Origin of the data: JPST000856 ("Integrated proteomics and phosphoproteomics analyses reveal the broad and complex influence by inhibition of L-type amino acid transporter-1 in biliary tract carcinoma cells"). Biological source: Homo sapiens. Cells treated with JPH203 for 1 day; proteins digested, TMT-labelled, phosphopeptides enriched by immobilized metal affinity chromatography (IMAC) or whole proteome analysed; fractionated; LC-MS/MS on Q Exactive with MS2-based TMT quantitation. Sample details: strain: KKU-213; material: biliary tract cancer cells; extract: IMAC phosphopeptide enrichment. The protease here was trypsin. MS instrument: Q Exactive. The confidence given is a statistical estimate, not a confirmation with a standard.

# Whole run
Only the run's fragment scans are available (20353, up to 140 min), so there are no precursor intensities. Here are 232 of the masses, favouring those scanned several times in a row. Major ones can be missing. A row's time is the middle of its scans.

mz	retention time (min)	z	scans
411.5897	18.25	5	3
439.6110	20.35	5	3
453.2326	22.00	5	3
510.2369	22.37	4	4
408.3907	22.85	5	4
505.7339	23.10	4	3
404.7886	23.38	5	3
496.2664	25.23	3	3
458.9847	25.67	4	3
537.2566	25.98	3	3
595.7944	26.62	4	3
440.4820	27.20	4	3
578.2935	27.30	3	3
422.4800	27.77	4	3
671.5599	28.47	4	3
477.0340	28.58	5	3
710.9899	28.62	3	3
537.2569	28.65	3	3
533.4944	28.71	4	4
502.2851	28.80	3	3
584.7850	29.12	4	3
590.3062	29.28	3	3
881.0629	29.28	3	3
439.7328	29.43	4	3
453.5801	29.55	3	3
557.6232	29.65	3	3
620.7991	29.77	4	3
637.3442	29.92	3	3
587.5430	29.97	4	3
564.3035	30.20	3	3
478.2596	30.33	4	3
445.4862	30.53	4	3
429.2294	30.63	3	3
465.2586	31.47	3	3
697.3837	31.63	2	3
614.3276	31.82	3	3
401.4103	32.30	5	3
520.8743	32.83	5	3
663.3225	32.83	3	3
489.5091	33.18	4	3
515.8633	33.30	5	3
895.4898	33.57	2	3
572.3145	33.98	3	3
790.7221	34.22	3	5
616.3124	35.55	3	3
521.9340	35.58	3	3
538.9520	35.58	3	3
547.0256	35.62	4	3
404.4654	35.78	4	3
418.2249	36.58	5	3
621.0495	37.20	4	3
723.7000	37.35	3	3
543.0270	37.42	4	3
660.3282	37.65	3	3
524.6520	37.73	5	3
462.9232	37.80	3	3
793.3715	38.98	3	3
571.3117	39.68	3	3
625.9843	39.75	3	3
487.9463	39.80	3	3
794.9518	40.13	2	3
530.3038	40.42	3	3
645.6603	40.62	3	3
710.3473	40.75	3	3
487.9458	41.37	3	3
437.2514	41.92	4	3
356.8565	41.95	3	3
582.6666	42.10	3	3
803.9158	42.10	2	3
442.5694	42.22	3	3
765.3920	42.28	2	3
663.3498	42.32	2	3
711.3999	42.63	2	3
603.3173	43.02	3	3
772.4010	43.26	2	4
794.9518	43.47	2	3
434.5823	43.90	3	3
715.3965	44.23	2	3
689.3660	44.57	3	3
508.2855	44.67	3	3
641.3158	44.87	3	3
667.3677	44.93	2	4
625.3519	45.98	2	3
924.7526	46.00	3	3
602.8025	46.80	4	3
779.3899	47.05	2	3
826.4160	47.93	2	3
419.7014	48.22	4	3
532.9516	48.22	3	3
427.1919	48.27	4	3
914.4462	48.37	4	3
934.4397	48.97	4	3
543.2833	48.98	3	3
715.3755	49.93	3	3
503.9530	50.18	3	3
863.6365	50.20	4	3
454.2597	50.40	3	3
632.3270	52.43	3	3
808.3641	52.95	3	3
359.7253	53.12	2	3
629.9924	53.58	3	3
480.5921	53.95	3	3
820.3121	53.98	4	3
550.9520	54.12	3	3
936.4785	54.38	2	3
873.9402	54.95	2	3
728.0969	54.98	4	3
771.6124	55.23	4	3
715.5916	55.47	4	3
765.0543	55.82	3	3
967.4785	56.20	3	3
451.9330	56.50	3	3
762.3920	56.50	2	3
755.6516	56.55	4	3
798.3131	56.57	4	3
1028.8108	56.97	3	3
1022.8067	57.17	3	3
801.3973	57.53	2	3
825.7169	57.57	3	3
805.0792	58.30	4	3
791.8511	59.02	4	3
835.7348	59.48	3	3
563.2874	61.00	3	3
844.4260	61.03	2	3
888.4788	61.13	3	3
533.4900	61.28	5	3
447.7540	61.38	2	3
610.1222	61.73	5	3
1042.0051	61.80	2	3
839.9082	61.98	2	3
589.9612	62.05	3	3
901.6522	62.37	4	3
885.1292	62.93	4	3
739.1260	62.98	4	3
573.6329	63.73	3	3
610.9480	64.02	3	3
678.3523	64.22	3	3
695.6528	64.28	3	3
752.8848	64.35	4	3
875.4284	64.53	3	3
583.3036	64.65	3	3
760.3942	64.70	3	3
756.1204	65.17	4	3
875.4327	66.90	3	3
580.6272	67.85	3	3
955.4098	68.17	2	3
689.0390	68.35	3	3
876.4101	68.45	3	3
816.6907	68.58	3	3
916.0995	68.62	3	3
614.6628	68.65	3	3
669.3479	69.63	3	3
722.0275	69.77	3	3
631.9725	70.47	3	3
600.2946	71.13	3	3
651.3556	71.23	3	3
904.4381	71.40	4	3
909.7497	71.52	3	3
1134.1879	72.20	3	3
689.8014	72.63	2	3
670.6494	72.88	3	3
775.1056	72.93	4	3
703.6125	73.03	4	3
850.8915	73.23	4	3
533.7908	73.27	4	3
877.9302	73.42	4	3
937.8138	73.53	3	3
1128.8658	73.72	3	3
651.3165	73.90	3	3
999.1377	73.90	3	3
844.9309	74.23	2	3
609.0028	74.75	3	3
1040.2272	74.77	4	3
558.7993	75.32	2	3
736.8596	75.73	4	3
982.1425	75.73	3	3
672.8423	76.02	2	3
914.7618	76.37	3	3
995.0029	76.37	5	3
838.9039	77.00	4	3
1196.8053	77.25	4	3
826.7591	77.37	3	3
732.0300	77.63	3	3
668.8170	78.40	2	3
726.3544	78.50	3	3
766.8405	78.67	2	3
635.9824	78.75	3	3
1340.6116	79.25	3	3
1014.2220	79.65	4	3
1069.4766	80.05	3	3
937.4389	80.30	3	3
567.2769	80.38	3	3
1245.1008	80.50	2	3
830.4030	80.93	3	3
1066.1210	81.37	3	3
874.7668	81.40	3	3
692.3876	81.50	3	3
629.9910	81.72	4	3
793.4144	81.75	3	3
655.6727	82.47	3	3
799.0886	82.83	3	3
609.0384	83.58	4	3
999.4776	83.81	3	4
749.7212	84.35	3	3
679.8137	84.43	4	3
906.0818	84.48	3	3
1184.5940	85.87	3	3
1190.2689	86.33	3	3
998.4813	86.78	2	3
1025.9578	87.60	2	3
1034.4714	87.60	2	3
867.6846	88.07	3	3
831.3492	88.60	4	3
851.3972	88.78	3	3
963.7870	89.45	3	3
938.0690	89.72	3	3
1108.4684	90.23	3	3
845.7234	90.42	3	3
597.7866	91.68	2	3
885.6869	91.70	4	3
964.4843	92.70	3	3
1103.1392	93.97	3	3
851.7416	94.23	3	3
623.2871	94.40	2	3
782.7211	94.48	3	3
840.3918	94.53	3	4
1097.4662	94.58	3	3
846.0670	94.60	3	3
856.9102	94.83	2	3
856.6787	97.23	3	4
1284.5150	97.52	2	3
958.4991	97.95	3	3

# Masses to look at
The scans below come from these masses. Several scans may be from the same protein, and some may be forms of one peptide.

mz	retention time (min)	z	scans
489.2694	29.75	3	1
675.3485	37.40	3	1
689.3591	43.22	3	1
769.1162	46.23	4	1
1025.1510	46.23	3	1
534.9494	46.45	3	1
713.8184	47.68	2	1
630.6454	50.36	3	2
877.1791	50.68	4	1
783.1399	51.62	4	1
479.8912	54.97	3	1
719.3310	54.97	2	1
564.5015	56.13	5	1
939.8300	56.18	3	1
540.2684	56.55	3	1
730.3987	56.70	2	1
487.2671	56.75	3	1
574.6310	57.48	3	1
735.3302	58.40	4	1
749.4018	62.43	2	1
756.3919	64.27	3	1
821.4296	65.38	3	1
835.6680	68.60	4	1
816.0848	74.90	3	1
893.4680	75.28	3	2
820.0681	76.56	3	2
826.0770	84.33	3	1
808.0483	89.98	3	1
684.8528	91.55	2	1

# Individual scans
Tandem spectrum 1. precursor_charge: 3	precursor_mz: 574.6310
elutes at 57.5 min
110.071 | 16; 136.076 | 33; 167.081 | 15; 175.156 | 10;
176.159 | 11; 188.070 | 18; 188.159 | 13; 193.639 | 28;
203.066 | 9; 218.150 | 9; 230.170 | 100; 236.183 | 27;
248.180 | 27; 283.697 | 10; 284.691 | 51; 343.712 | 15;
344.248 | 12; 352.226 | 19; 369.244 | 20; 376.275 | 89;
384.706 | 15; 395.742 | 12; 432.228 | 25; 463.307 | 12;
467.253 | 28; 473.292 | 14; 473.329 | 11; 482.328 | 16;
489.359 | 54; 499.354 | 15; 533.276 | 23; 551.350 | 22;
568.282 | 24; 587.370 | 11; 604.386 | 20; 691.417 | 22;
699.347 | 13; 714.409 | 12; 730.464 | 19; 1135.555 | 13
Peak labels: 376.275 y(1) +K(tmt), 489.359 y(2) +L, 604.386 y(3) +D, 691.417 y(4) +S, 193.639 b(1)(2+) +(tmt)-R, 499.354 b(2) +L, 482.328 b(2)-17, 284.691 b(3)-98(2+), 467.253 b(6)-98(2+), 1135.555 b(8)-98, 568.282 b(8)-98(2+), 203.066 int(SD), 136.076 immonium Y, 230.170 tag ion
Call: (tmt)-RLS(ph)YSDSDLK(tmt)
Confidence in the match: strong, 85%
Lower-ranked matches: something else, very weak, 15%

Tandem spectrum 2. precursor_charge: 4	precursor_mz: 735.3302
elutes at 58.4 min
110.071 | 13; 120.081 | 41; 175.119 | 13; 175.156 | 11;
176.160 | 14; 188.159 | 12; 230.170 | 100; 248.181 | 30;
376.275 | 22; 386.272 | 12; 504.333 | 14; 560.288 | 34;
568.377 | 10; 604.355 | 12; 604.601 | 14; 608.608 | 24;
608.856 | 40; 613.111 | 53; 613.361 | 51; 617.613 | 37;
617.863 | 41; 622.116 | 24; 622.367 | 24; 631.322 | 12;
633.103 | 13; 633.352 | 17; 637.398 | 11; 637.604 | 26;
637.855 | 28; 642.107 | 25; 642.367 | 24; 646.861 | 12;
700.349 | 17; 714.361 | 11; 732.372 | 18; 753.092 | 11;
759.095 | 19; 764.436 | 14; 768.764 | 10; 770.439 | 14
Peak labels: -
Call: no peptide assigned

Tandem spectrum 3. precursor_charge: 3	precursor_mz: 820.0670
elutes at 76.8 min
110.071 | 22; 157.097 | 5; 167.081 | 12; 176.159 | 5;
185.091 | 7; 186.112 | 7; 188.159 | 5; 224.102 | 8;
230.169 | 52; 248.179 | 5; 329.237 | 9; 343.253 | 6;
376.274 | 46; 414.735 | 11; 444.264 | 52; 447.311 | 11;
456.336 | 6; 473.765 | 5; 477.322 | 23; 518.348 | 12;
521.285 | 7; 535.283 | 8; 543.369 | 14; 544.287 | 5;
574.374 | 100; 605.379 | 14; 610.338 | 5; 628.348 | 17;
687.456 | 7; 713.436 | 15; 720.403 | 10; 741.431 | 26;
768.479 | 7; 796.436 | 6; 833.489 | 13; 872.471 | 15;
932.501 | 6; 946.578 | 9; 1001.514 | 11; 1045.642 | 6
Peak labels: 376.274 y(1) +K(tmt), 447.311 y(2) +A, 518.348 y(3) +A, 833.489 y(6) +SDL, 343.253 b(1) +(tmt)-L, 456.336 b(2) +L, 543.369 b(3) +S, 768.479 b(5) +PQ, 230.169 tag ion
Call: (tmt)-LLSPQMS(ph)GEEEDSDLAAK(tmt)
Confidence in the match: strong, 90%

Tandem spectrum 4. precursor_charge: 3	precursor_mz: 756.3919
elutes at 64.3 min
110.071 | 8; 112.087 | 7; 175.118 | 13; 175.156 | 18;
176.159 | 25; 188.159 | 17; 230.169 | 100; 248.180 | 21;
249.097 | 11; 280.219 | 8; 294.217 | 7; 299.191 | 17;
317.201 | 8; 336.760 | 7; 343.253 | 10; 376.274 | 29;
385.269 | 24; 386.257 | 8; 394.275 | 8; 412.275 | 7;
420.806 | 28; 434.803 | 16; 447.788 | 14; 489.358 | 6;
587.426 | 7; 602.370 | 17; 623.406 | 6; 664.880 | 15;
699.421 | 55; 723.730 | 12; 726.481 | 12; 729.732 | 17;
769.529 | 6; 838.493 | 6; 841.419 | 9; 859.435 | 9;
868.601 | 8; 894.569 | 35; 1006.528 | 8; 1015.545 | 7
Peak labels: 376.274 y(1) +K(tmt), 602.370 y(3) +PE, 699.421 y(4) +P, 664.880 y(9)(2+), 838.493 y(5)-17, 412.275 b(2)-98, 841.419 b(6)-98, 723.730 prec-98(3+), 112.087 immonium R-17, 230.169 tag ion
Call: (tmt)-S(ph)LGEQDQMTLRPPEK(tmt)
Confidence in the match: moderate, 65%
Lower-ranked matches: (tmt)-SLGEQDQMT(ph)LRPPEK(tmt), very weak, 25%
The fragments leave the site open.

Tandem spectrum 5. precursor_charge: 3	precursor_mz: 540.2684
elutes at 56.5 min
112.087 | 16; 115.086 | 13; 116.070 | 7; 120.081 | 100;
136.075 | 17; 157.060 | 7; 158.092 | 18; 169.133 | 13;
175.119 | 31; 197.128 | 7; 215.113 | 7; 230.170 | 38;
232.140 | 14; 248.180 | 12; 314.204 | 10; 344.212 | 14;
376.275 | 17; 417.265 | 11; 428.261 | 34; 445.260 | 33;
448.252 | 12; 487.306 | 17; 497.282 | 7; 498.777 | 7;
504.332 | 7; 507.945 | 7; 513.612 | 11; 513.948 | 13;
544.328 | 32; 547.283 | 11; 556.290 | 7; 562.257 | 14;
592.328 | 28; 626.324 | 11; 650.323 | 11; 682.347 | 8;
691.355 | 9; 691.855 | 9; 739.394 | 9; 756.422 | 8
Peak labels: 175.119 y(1) +R, 232.140 y(2) +G, 428.261 y(4) +PV, 344.212 b(1) +(tmt)-N, 445.260 b(2) +T, 592.328 b(3) +F, 739.394 b(4) +F, 448.252 b(5)(2+) +R, 158.092 y(1)-17, 215.113 y(2)-17, 497.282 y(5)-98, 626.324 y(6)-98, 547.283 b(7)-98(2+), 417.265 a(2), 169.133 int(PV-28), 197.128 int(PV), 112.087 immonium R-17, 120.081 immonium F, 230.170 tag ion
Call: (tmt)-NTFFRES(ph)PVGR
Confidence in the match: very strong, 99%

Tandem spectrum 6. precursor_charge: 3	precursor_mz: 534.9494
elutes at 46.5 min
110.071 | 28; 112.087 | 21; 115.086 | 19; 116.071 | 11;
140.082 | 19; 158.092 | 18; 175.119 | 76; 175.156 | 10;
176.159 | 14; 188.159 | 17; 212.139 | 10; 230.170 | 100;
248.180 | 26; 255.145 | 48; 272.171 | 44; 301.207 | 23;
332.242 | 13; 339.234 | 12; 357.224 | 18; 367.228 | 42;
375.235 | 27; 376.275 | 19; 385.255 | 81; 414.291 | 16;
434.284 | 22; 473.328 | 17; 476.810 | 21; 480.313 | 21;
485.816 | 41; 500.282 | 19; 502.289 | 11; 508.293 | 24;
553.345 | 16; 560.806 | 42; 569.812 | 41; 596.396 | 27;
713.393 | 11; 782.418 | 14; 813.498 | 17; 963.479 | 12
Peak labels: 175.119 y(1) +R, 272.171 y(2) +P, 385.255 y(3) +I, 500.282 y(4) +D, 713.393 y(6) +NV, 367.228 b(1) +(tmt)-H, 480.313 b(2) +L, 158.092 y(1)-17, 255.145 y(2)-17, 782.418 y(7)-98, 560.806 b(8)-98(2+), 339.234 a(1), 502.289 prec-98(3+), 357.224 int(LSR), 110.071 immonium H, 112.087 immonium R-17, 230.170 tag ion
Call: (tmt)-HLSRS(ph)NVDIPR
Confidence in the match: strong, 85%
Lower-ranked matches: (tmt)-HLS(ph)RSNVDIPR, very weak, 15%
The fragments leave the site open.

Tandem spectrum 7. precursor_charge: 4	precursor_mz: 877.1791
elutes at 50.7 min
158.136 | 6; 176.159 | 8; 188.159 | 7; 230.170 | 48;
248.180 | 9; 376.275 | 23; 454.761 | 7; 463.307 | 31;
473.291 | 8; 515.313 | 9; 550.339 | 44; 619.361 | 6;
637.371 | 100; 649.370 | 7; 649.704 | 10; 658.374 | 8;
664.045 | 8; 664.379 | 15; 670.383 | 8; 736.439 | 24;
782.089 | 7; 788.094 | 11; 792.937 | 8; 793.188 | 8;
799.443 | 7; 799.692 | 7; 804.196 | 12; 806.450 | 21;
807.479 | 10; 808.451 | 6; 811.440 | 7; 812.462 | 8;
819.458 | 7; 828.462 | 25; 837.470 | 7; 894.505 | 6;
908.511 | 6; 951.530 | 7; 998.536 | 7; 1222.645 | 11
Peak labels: 376.275 y(1) +K(tmt), 463.307 y(2) +S, 550.339 y(3) +S, 637.371 y(4) +S, 736.439 y(5) +V, 807.479 y(6) +A, 894.505 y(7) +S, 951.530 y(8) +G, 1222.645 y(11) +PSS, 515.313 b(2) +(tmt)-ER, 619.361 y(4)-18, 908.511 b(6)-98, 454.761 b(6)-98(2+), 230.170 tag ion
Call: (tmt)-ERPVQS(ph)LK(tmt)TS(ph)RDTS(ph)PSSGSAVSSSK(tmt)
Confidence in the match: weak, 40%
Lower-ranked matches: (tmt)-ERPVQS(ph)LK(tmt)T(ph)SRDTS(ph)PSSGSAVSSSK(tmt), very weak, 25%; (tmt)-ERPVQS(ph)LK(tmt)T(ph)S(ph)RDTSPSSGSAVSSSK(tmt), very weak, 5%; (tmt)-ERPVQS(ph)LK(tmt)TS(ph)RDT(ph)SPSSGSAVSSSK(tmt), very weak, 5%; something else, very weak, 25%
The fragments leave the site open.

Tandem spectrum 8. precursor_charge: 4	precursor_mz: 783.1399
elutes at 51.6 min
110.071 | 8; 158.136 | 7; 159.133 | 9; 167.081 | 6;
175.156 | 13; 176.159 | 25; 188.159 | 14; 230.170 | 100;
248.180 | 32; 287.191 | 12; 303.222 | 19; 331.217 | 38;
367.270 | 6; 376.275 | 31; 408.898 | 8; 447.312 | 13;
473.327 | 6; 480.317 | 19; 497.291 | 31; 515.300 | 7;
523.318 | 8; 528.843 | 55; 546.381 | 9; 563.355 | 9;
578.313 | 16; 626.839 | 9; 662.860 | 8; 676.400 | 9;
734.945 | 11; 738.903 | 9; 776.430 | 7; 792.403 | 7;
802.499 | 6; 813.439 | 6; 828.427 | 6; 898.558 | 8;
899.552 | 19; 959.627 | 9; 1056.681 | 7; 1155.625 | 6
Peak labels: 376.275 y(1) +K(tmt), 367.270 y(2)(2+) +K(tmt), 959.627 y(4) +PE, 480.317 y(4)(2+), 1056.681 y(5) +P, 528.843 y(5)(2+), 331.217 b(1) +(tmt)-T, 563.355 y(6)-98(2+), 676.400 y(8)-98(2+), 497.291 b(3)-98, 662.860 b(8)-98(2+), 303.222 a(1), 828.427 int(PK(tmt)EED), 230.170 tag ion
Call: (tmt)-TPS(ph)PK(tmt)EEDEEPES(ph)PPEK(tmt)K(tmt)
Confidence in the match: very strong, 98%

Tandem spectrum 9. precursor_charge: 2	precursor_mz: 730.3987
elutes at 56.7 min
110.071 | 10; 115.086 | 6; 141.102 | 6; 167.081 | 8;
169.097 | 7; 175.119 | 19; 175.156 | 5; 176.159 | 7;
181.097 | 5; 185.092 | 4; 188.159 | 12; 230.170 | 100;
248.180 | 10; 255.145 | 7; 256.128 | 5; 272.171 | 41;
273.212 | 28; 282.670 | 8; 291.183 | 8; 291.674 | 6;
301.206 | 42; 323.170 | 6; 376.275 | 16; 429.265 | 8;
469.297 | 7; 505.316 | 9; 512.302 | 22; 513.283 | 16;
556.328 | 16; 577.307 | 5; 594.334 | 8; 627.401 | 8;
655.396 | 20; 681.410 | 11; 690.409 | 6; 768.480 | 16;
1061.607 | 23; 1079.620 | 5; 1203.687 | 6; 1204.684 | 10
Peak labels: 175.119 y(1) +R, 272.171 y(2) +P, 301.206 b(1) +(tmt)-A, 469.297 b(3) +PA, 556.328 b(4) +S, 655.396 b(5) +V, 768.480 b(6) +L, 255.145 y(2)-17, 594.334 y(6)-98, 1061.607 y(11)-98, 273.212 a(1), 627.401 a(5), 681.410 prec-98(2+), 141.102 int(PA-28), 169.097 int(PA), 256.128 int(PAS), 230.170 tag ion
Call: (tmt)-APASVLPAAT(ph)PR
Confidence in the match: very strong, 99%

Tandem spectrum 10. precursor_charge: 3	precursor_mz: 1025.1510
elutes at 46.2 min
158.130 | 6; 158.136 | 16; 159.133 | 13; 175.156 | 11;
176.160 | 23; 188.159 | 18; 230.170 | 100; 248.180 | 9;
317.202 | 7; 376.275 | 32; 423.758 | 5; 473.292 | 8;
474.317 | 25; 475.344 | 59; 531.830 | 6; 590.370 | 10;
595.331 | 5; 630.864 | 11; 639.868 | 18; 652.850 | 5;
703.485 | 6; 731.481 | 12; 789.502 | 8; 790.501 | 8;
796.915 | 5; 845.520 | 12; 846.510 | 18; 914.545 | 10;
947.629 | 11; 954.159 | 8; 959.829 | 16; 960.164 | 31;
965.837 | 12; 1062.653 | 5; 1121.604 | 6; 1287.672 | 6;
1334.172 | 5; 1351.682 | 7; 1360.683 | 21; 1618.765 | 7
Peak labels: 376.275 y(1) +K(tmt), 475.344 y(2) +V, 590.370 y(3) +D, 947.629 y(4) +K(tmt), 474.317 y(4)(2+), 1062.653 y(5) +D, 531.830 y(5)(2+), 317.202 b(1) +(tmt)-S, 731.481 b(3) +GK(tmt), 845.520 b(4) +N, 595.331 b(7)(2+) +SQE, 652.850 b(8)(2+) +D, 630.864 y(7)-98(2+), 914.545 b(5)-18, 703.485 a(3), 230.170 tag ion
Call: (tmt)-SGK(tmt)NSQEDS(ph)EDS(ph)EDK(tmt)DVK(tmt)
Confidence in the match: strong, 95%

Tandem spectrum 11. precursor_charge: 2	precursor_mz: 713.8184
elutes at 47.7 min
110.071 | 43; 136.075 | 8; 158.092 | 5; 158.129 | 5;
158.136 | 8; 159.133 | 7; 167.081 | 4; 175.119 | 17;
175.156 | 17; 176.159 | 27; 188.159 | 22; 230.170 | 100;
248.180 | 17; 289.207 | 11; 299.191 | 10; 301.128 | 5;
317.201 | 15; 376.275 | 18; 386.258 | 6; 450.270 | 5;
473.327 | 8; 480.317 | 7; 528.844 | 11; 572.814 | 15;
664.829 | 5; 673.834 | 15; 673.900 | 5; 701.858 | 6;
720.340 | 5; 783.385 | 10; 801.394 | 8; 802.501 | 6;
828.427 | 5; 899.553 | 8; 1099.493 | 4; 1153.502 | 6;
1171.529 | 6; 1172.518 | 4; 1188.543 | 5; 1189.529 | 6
Peak labels: 175.119 y(1) +R, 317.201 b(1) +(tmt)-S, 801.394 b(5), 158.092 y(1)-17, 783.385 b(5)-18, 289.207 a(1), 664.829 prec-98(2+), 110.071 immonium H, 136.075 immonium Y, 230.170 tag ion
Call: (tmt)-SFYSSHY(ph)AR
Confidence in the match: weak, 50%
Lower-ranked matches: (tmt)-S(ph)FYSSHYAR, very weak, 15%; (tmt)-SFY(ph)SSHYAR, very weak, 10%; (tmt)-SFYSS(ph)HYAR, very weak, 10%; something else, very weak, 15%
The fragments leave the site open.

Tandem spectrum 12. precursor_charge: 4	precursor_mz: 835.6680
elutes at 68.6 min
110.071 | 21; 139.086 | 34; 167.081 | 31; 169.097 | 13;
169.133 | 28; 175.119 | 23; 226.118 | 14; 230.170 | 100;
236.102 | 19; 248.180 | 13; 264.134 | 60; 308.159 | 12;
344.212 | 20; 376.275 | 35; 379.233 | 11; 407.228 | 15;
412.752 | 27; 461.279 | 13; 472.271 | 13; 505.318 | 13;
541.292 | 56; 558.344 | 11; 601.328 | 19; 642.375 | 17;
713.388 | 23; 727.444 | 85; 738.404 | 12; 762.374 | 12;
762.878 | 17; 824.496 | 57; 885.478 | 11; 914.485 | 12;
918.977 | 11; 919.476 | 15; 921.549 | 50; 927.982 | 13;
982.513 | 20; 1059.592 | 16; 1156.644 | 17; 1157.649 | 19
Peak labels: 175.119 y(1) +R, 727.444 y(6), 824.496 y(7) +P, 412.752 y(7)(2+), 921.549 y(8) +P, 461.279 y(8)(2+), 344.212 b(1) +(tmt)-N, 472.271 b(2) +Q, 762.374 b(9)(2+), 541.292 b(3)-98, 713.388 b(9)-98(2+), 927.982 b(14)-98(2+), 558.344 int(AEK(tmt)), 230.170 tag ion, 762.878 b(9)(2+) M+1
Call: (tmt)-NQS(ph)PTEAEK(tmt)PASSSLPSS(ph)PPPQLLTR at M+2
Confidence in the match: weak, 60%
Lower-ranked matches: (tmt)-NQS(ph)PTEAEK(tmt)PASSSLPS(ph)SPPPQLLTR at M+2, very weak, 20%; something else, very weak, 20%
The fragments leave the site open.

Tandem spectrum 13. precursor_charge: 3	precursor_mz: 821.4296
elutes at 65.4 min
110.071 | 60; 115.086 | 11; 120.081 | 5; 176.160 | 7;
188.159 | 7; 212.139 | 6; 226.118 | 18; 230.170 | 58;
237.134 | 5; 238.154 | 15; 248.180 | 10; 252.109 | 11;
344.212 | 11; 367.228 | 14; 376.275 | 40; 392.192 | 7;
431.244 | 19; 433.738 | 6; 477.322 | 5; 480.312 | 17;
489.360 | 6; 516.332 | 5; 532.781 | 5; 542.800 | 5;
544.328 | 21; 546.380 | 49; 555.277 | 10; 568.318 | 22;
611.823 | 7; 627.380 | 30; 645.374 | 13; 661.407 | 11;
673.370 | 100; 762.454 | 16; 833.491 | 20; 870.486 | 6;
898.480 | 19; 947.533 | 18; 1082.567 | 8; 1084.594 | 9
Peak labels: 376.275 y(1) +K(tmt), 489.360 y(2) +I, 546.380 y(3) +G, 661.407 y(4) +D, 762.454 y(5) +T, 833.491 y(6) +A, 947.533 y(7) +N, 1084.594 y(8) +H, 542.800 y(8)(2+), 344.212 b(1) +(tmt)-N, 431.244 b(2) +S, 544.328 b(3) +L, 673.370 b(4) +E, 898.480 b(6) +PQ, 1082.567 b(8)-98, 516.332 a(3), 645.374 a(4), 870.486 a(6), 226.118 int(PQ), 237.134 int(VH), 252.109 int(HN), 110.071 immonium H, 230.170 tag ion
Call: (tmt)-NSLEPQTT(ph)VVHNATDGIK(tmt)
Confidence in the match: weak, 60%
Lower-ranked matches: (tmt)-NSLEPQT(ph)TVVHNATDGIK(tmt), weak, 40%
The fragments leave the site open.

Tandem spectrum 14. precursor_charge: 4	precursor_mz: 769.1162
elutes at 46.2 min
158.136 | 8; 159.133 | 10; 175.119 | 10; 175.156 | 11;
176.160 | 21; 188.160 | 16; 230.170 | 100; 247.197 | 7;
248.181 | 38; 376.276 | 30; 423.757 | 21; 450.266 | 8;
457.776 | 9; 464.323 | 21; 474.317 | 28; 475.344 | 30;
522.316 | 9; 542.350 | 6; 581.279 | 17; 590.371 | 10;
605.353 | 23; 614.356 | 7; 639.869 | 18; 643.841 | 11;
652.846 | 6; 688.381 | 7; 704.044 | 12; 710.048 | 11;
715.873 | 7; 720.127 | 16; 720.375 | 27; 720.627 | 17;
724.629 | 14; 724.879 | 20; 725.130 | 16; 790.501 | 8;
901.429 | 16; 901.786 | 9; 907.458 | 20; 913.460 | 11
Peak labels: 376.276 y(1) +K(tmt), 475.344 y(2) +V, 590.371 y(3) +D, 474.317 y(4)(2+) +K(tmt), 639.869 y(7)(2+) +SED, 688.381 y(8)-18(2+), 457.776 b(5)-98(2+), 643.841 b(8)-98(2+), 230.170 tag ion
Call: (tmt)-SGK(tmt)NS(ph)QEDS(ph)EDSEDK(tmt)DVK(tmt)
Confidence in the match: weak, 40%
Lower-ranked matches: (tmt)-S(ph)GK(tmt)NSQEDS(ph)EDSEDK(tmt)DVK(tmt), very weak, 25%; (tmt)-SGK(tmt)NS(ph)QEDSEDS(ph)EDK(tmt)DVK(tmt), very weak, 15%; (tmt)-S(ph)GK(tmt)NSQEDSEDS(ph)EDK(tmt)DVK(tmt), very weak, 10%
The fragments leave the site open.

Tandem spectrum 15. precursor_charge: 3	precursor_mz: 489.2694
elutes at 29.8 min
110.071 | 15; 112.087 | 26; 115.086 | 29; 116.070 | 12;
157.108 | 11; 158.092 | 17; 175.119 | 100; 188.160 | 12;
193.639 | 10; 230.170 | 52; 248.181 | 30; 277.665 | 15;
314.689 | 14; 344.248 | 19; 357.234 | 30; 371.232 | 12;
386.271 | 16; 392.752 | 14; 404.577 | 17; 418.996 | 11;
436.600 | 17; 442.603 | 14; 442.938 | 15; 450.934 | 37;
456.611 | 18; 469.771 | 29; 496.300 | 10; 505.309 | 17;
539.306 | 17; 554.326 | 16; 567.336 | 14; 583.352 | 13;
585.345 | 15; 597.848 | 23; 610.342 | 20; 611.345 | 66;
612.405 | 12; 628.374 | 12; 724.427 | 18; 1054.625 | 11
Peak labels: 175.119 y(1) +R, 386.271 b(1) +(tmt)-R, 193.639 b(1)(2+), 628.374 b(4) +QGG, 314.689 b(4)(2+), 371.232 b(5)(2+) +L, 157.108 y(1)-18, 158.092 y(1)-17, 554.326 b(3)-17, 277.665 b(3)-17(2+), 611.345 b(4)-17, 724.427 b(5)-17, 469.771 b(8)-98(2+), 456.611 prec-98(3+), 112.087 immonium R-17, 230.170 tag ion
Call: (tmt)-RQGGLAGS(ph)VRR
Confidence in the match: very strong, 99%

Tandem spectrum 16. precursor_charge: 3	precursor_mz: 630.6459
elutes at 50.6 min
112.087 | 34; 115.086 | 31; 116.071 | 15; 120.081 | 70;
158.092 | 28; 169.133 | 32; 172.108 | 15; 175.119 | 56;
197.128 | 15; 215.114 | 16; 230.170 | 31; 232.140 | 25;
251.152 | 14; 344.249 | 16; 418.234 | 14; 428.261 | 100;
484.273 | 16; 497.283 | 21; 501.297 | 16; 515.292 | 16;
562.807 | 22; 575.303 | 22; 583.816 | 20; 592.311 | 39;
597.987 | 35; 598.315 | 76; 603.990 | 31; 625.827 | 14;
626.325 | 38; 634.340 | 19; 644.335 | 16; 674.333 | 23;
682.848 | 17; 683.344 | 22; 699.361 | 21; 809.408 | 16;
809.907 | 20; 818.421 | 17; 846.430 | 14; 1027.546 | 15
Against scan 5, this peptide measures about 271.13 Da heavier. Recurring here: scan 5's y(1), y(2) and y(4). Shifted by that mass, divided by the ion's charge: that scan's b(5)(2+) to 583.816 (b(7)(2+) here).
Peak labels: 175.119 y(1) +R, 232.140 y(2) +G, 428.261 y(4) +PV, 501.297 b(2) +(tmt)-RD, 251.152 b(2)(2+), 583.816 b(7)(2+), 158.092 y(1)-17, 215.114 y(2)-17, 497.283 y(5)-98, 626.325 y(6)-98, 484.273 b(2)-17, 598.315 b(3)-17, 699.361 b(4)-17, 846.430 b(5)-17, 575.303 b(7)-17(2+), 682.848 b(9)-98(2+), 597.987 prec-98(3+), 169.133 int(PV-28), 197.128 int(PV), 112.087 immonium R-17, 120.081 immonium F, 230.170 tag ion, 683.344 b(9)-98(2+) M+1
Call: (tmt)-RDNTFFRES(ph)PVGR
Confidence in the match: strong, 95%

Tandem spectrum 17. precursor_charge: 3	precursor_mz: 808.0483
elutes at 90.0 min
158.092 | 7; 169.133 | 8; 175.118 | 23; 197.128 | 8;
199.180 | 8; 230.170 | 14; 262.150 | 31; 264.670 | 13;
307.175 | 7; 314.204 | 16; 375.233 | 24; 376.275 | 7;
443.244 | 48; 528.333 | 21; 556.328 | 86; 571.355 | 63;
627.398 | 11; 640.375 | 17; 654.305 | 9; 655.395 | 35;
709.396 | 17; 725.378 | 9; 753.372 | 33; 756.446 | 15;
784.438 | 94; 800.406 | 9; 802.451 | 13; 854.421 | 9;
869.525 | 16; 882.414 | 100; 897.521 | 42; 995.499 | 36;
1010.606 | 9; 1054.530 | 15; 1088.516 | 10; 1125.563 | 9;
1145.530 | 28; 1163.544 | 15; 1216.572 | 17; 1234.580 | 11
Peak labels: 175.118 y(1) +R, 262.150 y(2) +S, 375.233 y(3) +L, 571.355 y(5) +PV, 654.305 b(4), 753.372 b(5) +V, 882.414 b(6) +E, 995.499 b(7) +L, 158.092 y(1)-17, 640.375 y(6)-98, 800.406 y(7)-98, 1088.516 y(11)-98, 1145.530 y(12)-98, 1216.572 y(13)-98, 443.244 b(3)-98, 556.328 b(4)-98, 655.395 b(5)-98, 784.438 b(6)-98, 897.521 b(7)-98, 1010.606 b(8)-98, 725.378 a(5), 854.421 a(6), 169.133 int(PV-28), 197.128 int(PV), 230.170 tag ion
Call: (tmt)-SGS(ph)IVELIAGGGSSC(cam)S(ph)PVLSR
Confidence in the match: moderate, 70%
Lower-ranked matches: (tmt)-S(ph)GSIVELIAGGGSSC(cam)S(ph)PVLSR, very weak, 25%
The fragments leave the site open.

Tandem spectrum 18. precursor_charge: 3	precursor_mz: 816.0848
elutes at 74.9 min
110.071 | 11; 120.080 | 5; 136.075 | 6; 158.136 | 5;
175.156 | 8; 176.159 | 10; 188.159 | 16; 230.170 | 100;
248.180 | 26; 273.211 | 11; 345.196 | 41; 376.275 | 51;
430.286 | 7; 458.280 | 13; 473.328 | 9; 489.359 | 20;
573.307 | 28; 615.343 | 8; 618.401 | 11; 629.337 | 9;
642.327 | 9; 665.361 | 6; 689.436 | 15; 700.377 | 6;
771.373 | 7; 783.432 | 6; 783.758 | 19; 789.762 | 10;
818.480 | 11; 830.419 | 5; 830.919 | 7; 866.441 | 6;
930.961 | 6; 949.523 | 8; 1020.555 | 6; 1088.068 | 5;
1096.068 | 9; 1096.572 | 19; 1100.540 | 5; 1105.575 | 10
Peak labels: 376.275 y(1) +K(tmt), 489.359 y(2) +I, 618.401 y(3) +E, 689.436 y(4) +A, 818.480 y(5) +E, 949.523 y(6) +M, 1020.555 y(7) +A, 345.196 b(1) +(tmt)-D, 458.280 b(2) +I, 573.307 b(3) +D, 642.327 b(4)-98, 771.373 b(5)-98, 629.337 b(7)-98(2+), 700.377 b(9)-98(2+), 830.419 b(11)-98(2+), 430.286 a(2), 230.170 tag ion, 830.919 b(11)-98(2+) M+1
Call: (tmt)-DIDS(ph)EK(tmt)EAAMEAEIK(tmt)
Confidence in the match: very strong, 99%

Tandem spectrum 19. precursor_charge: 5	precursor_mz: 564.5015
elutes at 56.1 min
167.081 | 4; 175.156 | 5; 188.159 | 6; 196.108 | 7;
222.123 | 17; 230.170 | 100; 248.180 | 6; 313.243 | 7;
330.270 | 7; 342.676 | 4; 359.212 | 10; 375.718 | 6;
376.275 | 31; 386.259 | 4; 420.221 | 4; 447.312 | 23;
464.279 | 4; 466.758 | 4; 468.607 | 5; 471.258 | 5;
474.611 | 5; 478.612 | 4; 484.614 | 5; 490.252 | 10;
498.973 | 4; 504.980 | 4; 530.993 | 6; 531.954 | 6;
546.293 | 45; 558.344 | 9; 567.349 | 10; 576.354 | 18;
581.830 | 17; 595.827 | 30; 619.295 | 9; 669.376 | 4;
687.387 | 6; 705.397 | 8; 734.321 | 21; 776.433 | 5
Peak labels: 376.275 y(1) +K(tmt), 447.312 y(2) +A, 576.354 y(3) +E, 705.397 y(4) +E, 776.433 y(5) +A, 567.349 y(6)(2+) +K(tmt), 359.212 b(1) +(tmt)-E, 490.252 b(2) +M, 619.295 b(3) +E, 734.321 b(4) +D, 546.293 b(5)(2+) +K(tmt), 595.827 b(6)(2+) +V, 558.344 y(3)-18, 687.387 y(4)-18, 230.170 tag ion
Call: (tmt)-EMEDK(tmt)VTS(ph)PEK(tmt)AEEAK(tmt) at M+1
Confidence in the match: moderate, 80%
Lower-ranked matches: (tmt)-EMEDK(tmt)VT(ph)SPEK(tmt)AEEAK(tmt) at M+1, very weak, 20%
The fragments leave the site open.

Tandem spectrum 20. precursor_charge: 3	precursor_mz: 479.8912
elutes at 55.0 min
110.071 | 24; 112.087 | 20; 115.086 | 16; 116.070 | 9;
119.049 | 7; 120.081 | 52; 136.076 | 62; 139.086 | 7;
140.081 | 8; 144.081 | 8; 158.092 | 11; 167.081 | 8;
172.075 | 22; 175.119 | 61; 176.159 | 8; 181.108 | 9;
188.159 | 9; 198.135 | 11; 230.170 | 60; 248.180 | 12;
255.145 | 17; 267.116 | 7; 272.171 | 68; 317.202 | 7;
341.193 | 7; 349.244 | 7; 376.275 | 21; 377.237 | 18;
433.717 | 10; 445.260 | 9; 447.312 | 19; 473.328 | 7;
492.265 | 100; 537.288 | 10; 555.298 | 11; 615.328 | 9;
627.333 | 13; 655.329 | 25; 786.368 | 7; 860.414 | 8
Peak labels: 175.119 y(1) +R, 272.171 y(2) +P, 377.237 b(1) +(tmt)-F, 492.265 b(2) +D, 655.329 b(3) +Y, 786.368 b(4) +M, 158.092 y(1)-17, 255.145 y(2)-17, 341.193 y(3)-98, 349.244 a(1), 627.333 a(3), 112.087 immonium R-17, 120.081 immonium F, 136.076 immonium Y, 230.170 tag ion
Call: (tmt)-FDYMGRS(ph)PR
Confidence in the match: very strong, 99%

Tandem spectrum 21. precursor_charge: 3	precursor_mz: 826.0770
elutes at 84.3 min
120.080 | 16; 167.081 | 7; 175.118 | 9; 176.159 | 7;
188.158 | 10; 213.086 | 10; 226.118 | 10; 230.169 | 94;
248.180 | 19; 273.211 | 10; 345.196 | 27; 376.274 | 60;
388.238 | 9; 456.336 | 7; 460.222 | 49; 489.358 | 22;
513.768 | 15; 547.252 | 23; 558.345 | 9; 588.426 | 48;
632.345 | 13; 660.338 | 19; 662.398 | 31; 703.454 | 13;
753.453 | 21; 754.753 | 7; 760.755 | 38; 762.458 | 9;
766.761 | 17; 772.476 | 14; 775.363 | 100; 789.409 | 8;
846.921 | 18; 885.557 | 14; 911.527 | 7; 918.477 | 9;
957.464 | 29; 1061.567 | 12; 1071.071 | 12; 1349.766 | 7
Peak labels: 376.274 y(1) +K(tmt), 489.358 y(2) +L, 588.426 y(3) +V, 703.454 y(4) +D, 345.196 b(1) +(tmt)-D, 460.222 b(2) +D, 547.252 b(3) +S, 660.338 b(4) +L, 775.363 b(5) +D, 772.476 y(5)-98, 885.557 y(6)-98, 662.398 y(10)-98(2+), 957.464 b(7)-98, 632.345 a(4), 226.118 int(PQ), 230.169 tag ion
Call: (tmt)-DDSLDLS(ph)PQGRLS(ph)DVLK(tmt)
Confidence in the match: very strong, 99%

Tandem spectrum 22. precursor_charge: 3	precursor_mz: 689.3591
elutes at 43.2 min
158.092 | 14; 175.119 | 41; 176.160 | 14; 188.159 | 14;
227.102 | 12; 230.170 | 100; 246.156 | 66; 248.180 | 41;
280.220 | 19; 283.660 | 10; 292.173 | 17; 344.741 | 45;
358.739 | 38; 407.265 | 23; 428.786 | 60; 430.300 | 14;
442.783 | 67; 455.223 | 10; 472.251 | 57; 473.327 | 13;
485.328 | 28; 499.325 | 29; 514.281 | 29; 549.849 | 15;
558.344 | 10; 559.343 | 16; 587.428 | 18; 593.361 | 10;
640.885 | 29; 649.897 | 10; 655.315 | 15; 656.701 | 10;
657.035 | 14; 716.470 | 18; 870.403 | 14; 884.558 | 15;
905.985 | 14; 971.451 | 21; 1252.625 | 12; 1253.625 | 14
Peak labels: 175.119 y(1) +R, 246.156 y(2) +A, 472.251 y(4) +PE, 587.428 b(1) +(tmt)-K(tmt), 716.470 b(2) +E, 358.739 b(2)(2+), 407.265 b(3)(2+) +P, 884.558 b(4) +A, 442.783 b(4)(2+), 499.325 b(5)(2+) +I, 549.849 b(6)(2+) +T, 593.361 b(7)(2+) +S, 158.092 y(1)-17, 455.223 y(4)-17, 655.315 y(6)-98, 870.403 y(8)-98, 971.451 y(9)-98, 1252.625 y(12)-98, 656.701 prec-98(3+), 227.102 int(EP), 230.170 tag ion, 657.035 prec-98(3+) M+1, 1253.625 y(12)-98 M+1
Call: (tmt)-K(tmt)EPAITSQNS(ph)PEAR
Confidence in the match: very strong, 99%

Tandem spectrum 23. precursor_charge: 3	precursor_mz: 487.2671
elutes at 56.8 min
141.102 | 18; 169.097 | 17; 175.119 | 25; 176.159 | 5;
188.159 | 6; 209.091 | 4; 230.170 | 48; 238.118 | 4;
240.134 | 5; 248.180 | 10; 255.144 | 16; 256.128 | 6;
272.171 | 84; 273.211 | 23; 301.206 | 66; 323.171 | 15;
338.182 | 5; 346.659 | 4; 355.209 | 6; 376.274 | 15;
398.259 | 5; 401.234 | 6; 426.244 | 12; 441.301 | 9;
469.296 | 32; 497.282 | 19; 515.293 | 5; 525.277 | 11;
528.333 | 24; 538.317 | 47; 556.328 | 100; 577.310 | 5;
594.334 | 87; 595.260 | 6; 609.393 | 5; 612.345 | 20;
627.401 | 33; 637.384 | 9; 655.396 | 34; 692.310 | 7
The same neutral mass as scan 9, in a different charge state and at about the same time. Shared peaks include scan 9's b(1), b(3), b(4), b(5), y(1) and y(2).
Peak labels: 175.119 y(1) +R, 272.171 y(2) +P, 595.260 y(5) +AAT(ph), 692.310 y(6) +P, 346.659 y(6)(2+), 301.206 b(1) +(tmt)-A, 398.259 b(2) +P, 469.296 b(3) +A, 556.328 b(4) +S, 655.396 b(5) +V, 255.144 y(2)-17, 355.209 y(3)-98, 426.244 y(4)-98, 497.282 y(5)-98, 594.334 y(6)-98, 538.317 b(4)-18, 637.384 b(5)-18, 273.211 a(1), 441.301 a(3), 528.333 a(4), 627.401 a(5), 141.102 int(PA-28), 169.097 int(PA), 238.118 int(PAS-18), 240.134 int(PAA), 256.128 int(PAS), 230.170 tag ion
Call: (tmt)-APASVLPAAT(ph)PR
Confidence in the match: very strong, 99%

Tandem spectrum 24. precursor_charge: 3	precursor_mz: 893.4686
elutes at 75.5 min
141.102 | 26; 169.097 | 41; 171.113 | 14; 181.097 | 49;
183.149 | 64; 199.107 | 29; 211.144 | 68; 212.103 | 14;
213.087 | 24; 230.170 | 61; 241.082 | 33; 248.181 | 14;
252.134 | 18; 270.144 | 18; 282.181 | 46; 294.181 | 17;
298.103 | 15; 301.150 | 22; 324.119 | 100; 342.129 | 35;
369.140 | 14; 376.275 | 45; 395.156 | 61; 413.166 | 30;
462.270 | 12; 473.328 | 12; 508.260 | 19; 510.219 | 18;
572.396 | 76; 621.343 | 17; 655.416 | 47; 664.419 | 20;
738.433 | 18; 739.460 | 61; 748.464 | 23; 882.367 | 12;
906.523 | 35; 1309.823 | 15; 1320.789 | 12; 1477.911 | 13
Peak labels: 376.275 y(1) +K(tmt), 572.396 y(3) +PV, 1309.823 y(8)-98, 655.416 y(8)-98(2+), 1477.911 y(10)-98, 739.460 y(10)-98(2+), 241.082 b(2)-98, 342.129 b(3)-98, 413.166 b(4)-98, 510.219 b(5)-98, 252.134 int(TAP-18), 270.144 int(TAP), 282.181 int(APL), 230.170 tag ion
Call: (ac)-S(ph)ETAPLAPTIPAPAEK(tmt)T(ph)PVK(tmt)
Confidence in the match: weak, 50%
Lower-ranked matches: (ac)-SET(ph)APLAPTIPAPAEK(tmt)T(ph)PVK(tmt), very weak, 30%; (ac)-SETAPLAPT(ph)IPAPAEK(tmt)T(ph)PVK(tmt), very weak, 10%
The fragments leave the site open.

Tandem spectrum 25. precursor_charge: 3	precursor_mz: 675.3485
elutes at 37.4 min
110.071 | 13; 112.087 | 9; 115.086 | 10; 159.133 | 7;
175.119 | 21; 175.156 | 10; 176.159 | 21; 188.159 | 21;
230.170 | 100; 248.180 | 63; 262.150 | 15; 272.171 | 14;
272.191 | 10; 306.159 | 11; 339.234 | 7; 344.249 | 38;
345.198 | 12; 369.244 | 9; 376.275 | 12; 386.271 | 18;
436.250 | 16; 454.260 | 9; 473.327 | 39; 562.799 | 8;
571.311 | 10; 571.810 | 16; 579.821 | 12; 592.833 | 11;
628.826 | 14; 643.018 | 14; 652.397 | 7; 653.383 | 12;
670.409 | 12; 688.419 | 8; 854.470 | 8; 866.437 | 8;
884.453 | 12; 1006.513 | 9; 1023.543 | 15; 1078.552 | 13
Peak labels: -
Call: not identified

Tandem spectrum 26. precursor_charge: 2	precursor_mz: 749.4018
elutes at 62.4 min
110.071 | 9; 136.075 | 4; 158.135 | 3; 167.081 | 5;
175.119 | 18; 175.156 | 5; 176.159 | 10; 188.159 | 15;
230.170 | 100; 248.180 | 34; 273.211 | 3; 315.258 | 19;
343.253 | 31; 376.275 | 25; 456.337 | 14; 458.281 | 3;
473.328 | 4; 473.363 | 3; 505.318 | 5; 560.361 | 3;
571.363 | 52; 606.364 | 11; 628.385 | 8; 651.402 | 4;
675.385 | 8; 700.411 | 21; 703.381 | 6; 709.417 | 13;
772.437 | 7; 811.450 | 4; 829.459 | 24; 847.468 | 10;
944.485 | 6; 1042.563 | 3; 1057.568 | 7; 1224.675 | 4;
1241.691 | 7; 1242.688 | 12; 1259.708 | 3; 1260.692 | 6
Peak labels: 376.275 y(1) +K(tmt), 505.318 y(2) +E, 606.364 y(3) +T, 343.253 b(1) +(tmt)-L, 456.337 b(2) +L, 571.363 b(3) +D, 628.385 b(4) +G, 675.385 y(4)-98, 772.437 y(5)-98, 829.459 y(6)-98, 944.485 y(7)-98, 1057.568 y(8)-98, 315.258 a(1), 700.411 prec-98(2+), 230.170 tag ion
Call: (tmt)-LLDGPS(ph)TEK(tmt)
Confidence in the match: very strong, 98%

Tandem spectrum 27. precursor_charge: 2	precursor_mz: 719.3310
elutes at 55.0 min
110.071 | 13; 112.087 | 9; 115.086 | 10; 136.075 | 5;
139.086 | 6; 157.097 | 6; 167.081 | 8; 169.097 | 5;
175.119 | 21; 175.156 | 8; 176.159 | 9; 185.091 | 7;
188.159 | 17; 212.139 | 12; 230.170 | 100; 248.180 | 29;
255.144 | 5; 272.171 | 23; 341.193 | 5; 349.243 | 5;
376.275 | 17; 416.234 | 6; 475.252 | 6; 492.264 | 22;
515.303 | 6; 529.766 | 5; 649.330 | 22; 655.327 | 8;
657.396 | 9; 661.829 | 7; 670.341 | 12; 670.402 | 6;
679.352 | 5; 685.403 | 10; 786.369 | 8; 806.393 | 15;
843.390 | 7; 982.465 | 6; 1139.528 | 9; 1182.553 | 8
Same neutral mass as scan 20, in a different charge state and at about the same time. Shared peaks include that scan's b(2), b(3), b(4), y(1) and y(2).
Peak labels: 175.119 y(1) +R, 272.171 y(2) +P, 492.264 b(2) +(tmt)-FD, 655.327 b(3) +Y, 786.369 b(4) +M, 843.390 b(5) +G, 255.144 y(2)-17, 341.193 y(3)-98, 982.465 b(6)-17, 349.243 a(1), 670.341 prec-98(2+), 112.087 immonium R-17, 136.075 immonium Y, 230.170 tag ion
Call: (tmt)-FDYMGRS(ph)PR
Confidence in the match: very strong, 99%

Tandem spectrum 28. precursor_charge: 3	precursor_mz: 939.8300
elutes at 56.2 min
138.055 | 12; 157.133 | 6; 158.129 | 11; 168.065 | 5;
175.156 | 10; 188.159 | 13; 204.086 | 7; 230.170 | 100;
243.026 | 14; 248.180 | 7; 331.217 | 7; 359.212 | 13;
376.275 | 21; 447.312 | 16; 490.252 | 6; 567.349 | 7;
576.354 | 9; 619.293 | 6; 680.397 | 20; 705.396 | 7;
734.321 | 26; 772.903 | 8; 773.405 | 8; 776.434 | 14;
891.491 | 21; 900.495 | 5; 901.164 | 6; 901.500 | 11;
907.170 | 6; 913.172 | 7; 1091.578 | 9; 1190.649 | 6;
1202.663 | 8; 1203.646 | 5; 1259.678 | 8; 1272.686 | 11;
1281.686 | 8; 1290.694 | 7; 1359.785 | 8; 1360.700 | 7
Peak labels: 376.275 y(1) +K(tmt), 447.312 y(2) +A, 576.354 y(3) +E, 705.396 y(4) +E, 776.434 y(5) +A, 567.349 y(6)(2+) +K(tmt), 1359.785 y(8) +PE, 680.397 y(8)(2+), 359.212 b(1) +(tmt)-E, 490.252 b(2) +M, 619.293 b(3) +E, 734.321 b(4) +D, 1091.578 b(5) +K(tmt), 1190.649 b(6) +V, 331.217 a(1), 907.170 prec-98(3+), 230.170 tag ion
Call: (tmt)-EMEDK(tmt)VTS(ph)PEK(tmt)AEEAK(tmt)
Confidence in the match: strong, 95%
Lower-ranked matches: (tmt)-EMEDK(tmt)VT(ph)SPEK(tmt)AEEAK(tmt), very weak, 5%
The fragments leave the site open.

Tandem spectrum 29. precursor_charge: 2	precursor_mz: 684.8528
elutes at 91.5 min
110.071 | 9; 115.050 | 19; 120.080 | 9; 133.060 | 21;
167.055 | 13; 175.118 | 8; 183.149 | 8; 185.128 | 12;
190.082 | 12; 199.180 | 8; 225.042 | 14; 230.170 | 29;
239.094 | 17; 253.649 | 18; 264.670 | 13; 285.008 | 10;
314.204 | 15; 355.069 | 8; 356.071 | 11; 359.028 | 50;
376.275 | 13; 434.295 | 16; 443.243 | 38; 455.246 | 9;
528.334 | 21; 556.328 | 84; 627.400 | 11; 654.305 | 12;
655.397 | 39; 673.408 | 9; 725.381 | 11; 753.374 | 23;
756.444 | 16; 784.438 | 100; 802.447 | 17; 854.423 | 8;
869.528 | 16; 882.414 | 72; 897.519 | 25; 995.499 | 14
Peak labels: 133.060 y(2) +GG, 190.082 y(3) +G, 654.305 b(4), 753.374 b(5) +V, 882.414 b(6) +E, 995.499 b(7) +L, 115.050 y(2)-18, 443.243 b(3)-98, 556.328 b(4)-98, 655.397 b(5)-98, 784.438 b(6)-98, 897.519 b(7)-98, 725.381 a(5), 854.423 a(6), 185.128 int(IA), 230.170 tag ion
Call: (tmt)-SGS(ph)IVELIAGGG
Confidence in the match: strong, 85%
Lower-ranked matches: (tmt)-S(ph)GSIVELIAGGG, very weak, 15%
The fragments leave the site open.

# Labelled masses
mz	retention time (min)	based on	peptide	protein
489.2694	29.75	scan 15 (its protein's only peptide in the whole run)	(tmt)-RQGGLAGS(ph)VRR	CAVIN3 (rests on one peptide)
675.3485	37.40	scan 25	unknown	-
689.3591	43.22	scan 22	(tmt)-K(tmt)EPAITSQNS(ph)PEAR	TCEA1
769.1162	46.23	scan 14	(tmt)-SGK(tmt)NS(ph)QEDS(ph)EDSEDK(tmt)DVK(tmt) (site uncertain)	NUCKS1
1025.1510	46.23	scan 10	(tmt)-SGK(tmt)NSQEDS(ph)EDS(ph)EDK(tmt)DVK(tmt)	NUCKS1
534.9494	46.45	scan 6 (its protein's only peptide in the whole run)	(tmt)-HLSRS(ph)NVDIPR (site uncertain)	PITPNM2 (rests on one peptide)
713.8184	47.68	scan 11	(tmt)-SFYSSHY(ph)AR (site uncertain)	PPHLN1
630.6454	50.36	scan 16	(tmt)-RDNTFFRES(ph)PVGR	PPHLN1
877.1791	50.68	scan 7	(tmt)-ERPVQS(ph)LK(tmt)TS(ph)RDTS(ph)PSSGSAVSSSK(tmt) (only a guess)	PPHLN1, if the peptide is right
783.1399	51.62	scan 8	(tmt)-TPS(ph)PK(tmt)EEDEEPES(ph)PPEK(tmt)K(tmt)	NUCKS1
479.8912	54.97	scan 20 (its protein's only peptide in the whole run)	(tmt)-FDYMGRS(ph)PR	SRGAP3 (rests on one peptide)
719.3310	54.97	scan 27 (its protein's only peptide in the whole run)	(tmt)-FDYMGRS(ph)PR	SRGAP3 (rests on one peptide)
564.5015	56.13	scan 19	(tmt)-EMEDK(tmt)VTS(ph)PEK(tmt)AEEAK(tmt) at M+1 (site uncertain)	ARPP19
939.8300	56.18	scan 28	(tmt)-EMEDK(tmt)VTS(ph)PEK(tmt)AEEAK(tmt) (site uncertain)	ARPP19
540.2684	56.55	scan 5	(tmt)-NTFFRES(ph)PVGR	PPHLN1
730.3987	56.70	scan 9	(tmt)-APASVLPAAT(ph)PR	PRKAR2A
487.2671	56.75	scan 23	(tmt)-APASVLPAAT(ph)PR	PRKAR2A
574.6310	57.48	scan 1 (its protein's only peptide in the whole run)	(tmt)-RLS(ph)YSDSDLK(tmt)	PTPDC1 (rests on one peptide)
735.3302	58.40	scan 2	unknown	-
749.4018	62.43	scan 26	(tmt)-LLDGPS(ph)TEK(tmt)	TCEA1
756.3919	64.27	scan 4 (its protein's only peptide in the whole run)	(tmt)-S(ph)LGEQDQMTLRPPEK(tmt) (site uncertain)	NES (rests on one peptide)
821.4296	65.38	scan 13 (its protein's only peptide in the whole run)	(tmt)-NSLEPQTT(ph)VVHNATDGIK(tmt) (site uncertain)	CAMK2G (rests on one peptide)
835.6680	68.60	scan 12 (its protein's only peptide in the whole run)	(tmt)-NQS(ph)PTEAEK(tmt)PASSSLPSS(ph)PPPQLLTR at M+2 (uncertain)	NUP88, if the peptide is right (rests on one peptide)
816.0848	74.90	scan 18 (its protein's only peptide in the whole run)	(tmt)-DIDS(ph)EK(tmt)EAAMEAEIK(tmt)	TCERG1 (rests on one peptide)
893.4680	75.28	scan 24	(ac)-S(ph)ETAPLAPTIPAPAEK(tmt)T(ph)PVK(tmt) (site uncertain)	H1-3
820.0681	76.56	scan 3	(tmt)-LLSPQMS(ph)GEEEDSDLAAK(tmt)	HTT
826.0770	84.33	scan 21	(tmt)-DDSLDLS(ph)PQGRLS(ph)DVLK(tmt)	TRIP12
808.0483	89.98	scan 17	(tmt)-SGS(ph)IVELIAGGGSSC(cam)S(ph)PVLSR (site uncertain)	HTT
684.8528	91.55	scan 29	(tmt)-SGS(ph)IVELIAGGG (site uncertain)	HTT

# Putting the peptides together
- Scans 3, 17 and 29: 3 peptides of Huntingtin (HTT, P42858). These scans cover residues 417-437 and 1868-1885 of its 3142 residues.
- Scans 5, 11 and 16: 3 peptides of Periphilin-1 (PPHLN1, Q8NEY8). These scans cover residues 110-118 and 125-137 of its 458 residues. Scan 7 may belong here too.
- Scans 8, 10 and 14: 2 peptides of Nuclear ubiquitous casein and cyclin-dependent kinase substrate 1 (NUCKS1, Q9H1E3). These scans cover residues 50-67 and 202-219 of its 243 residues.
- Scans 22 and 26: 2 peptides of Transcription elongation factor A protein 1 (TCEA1, P23193). These scans cover residues 76-84 and 91-104 of its 301 residues.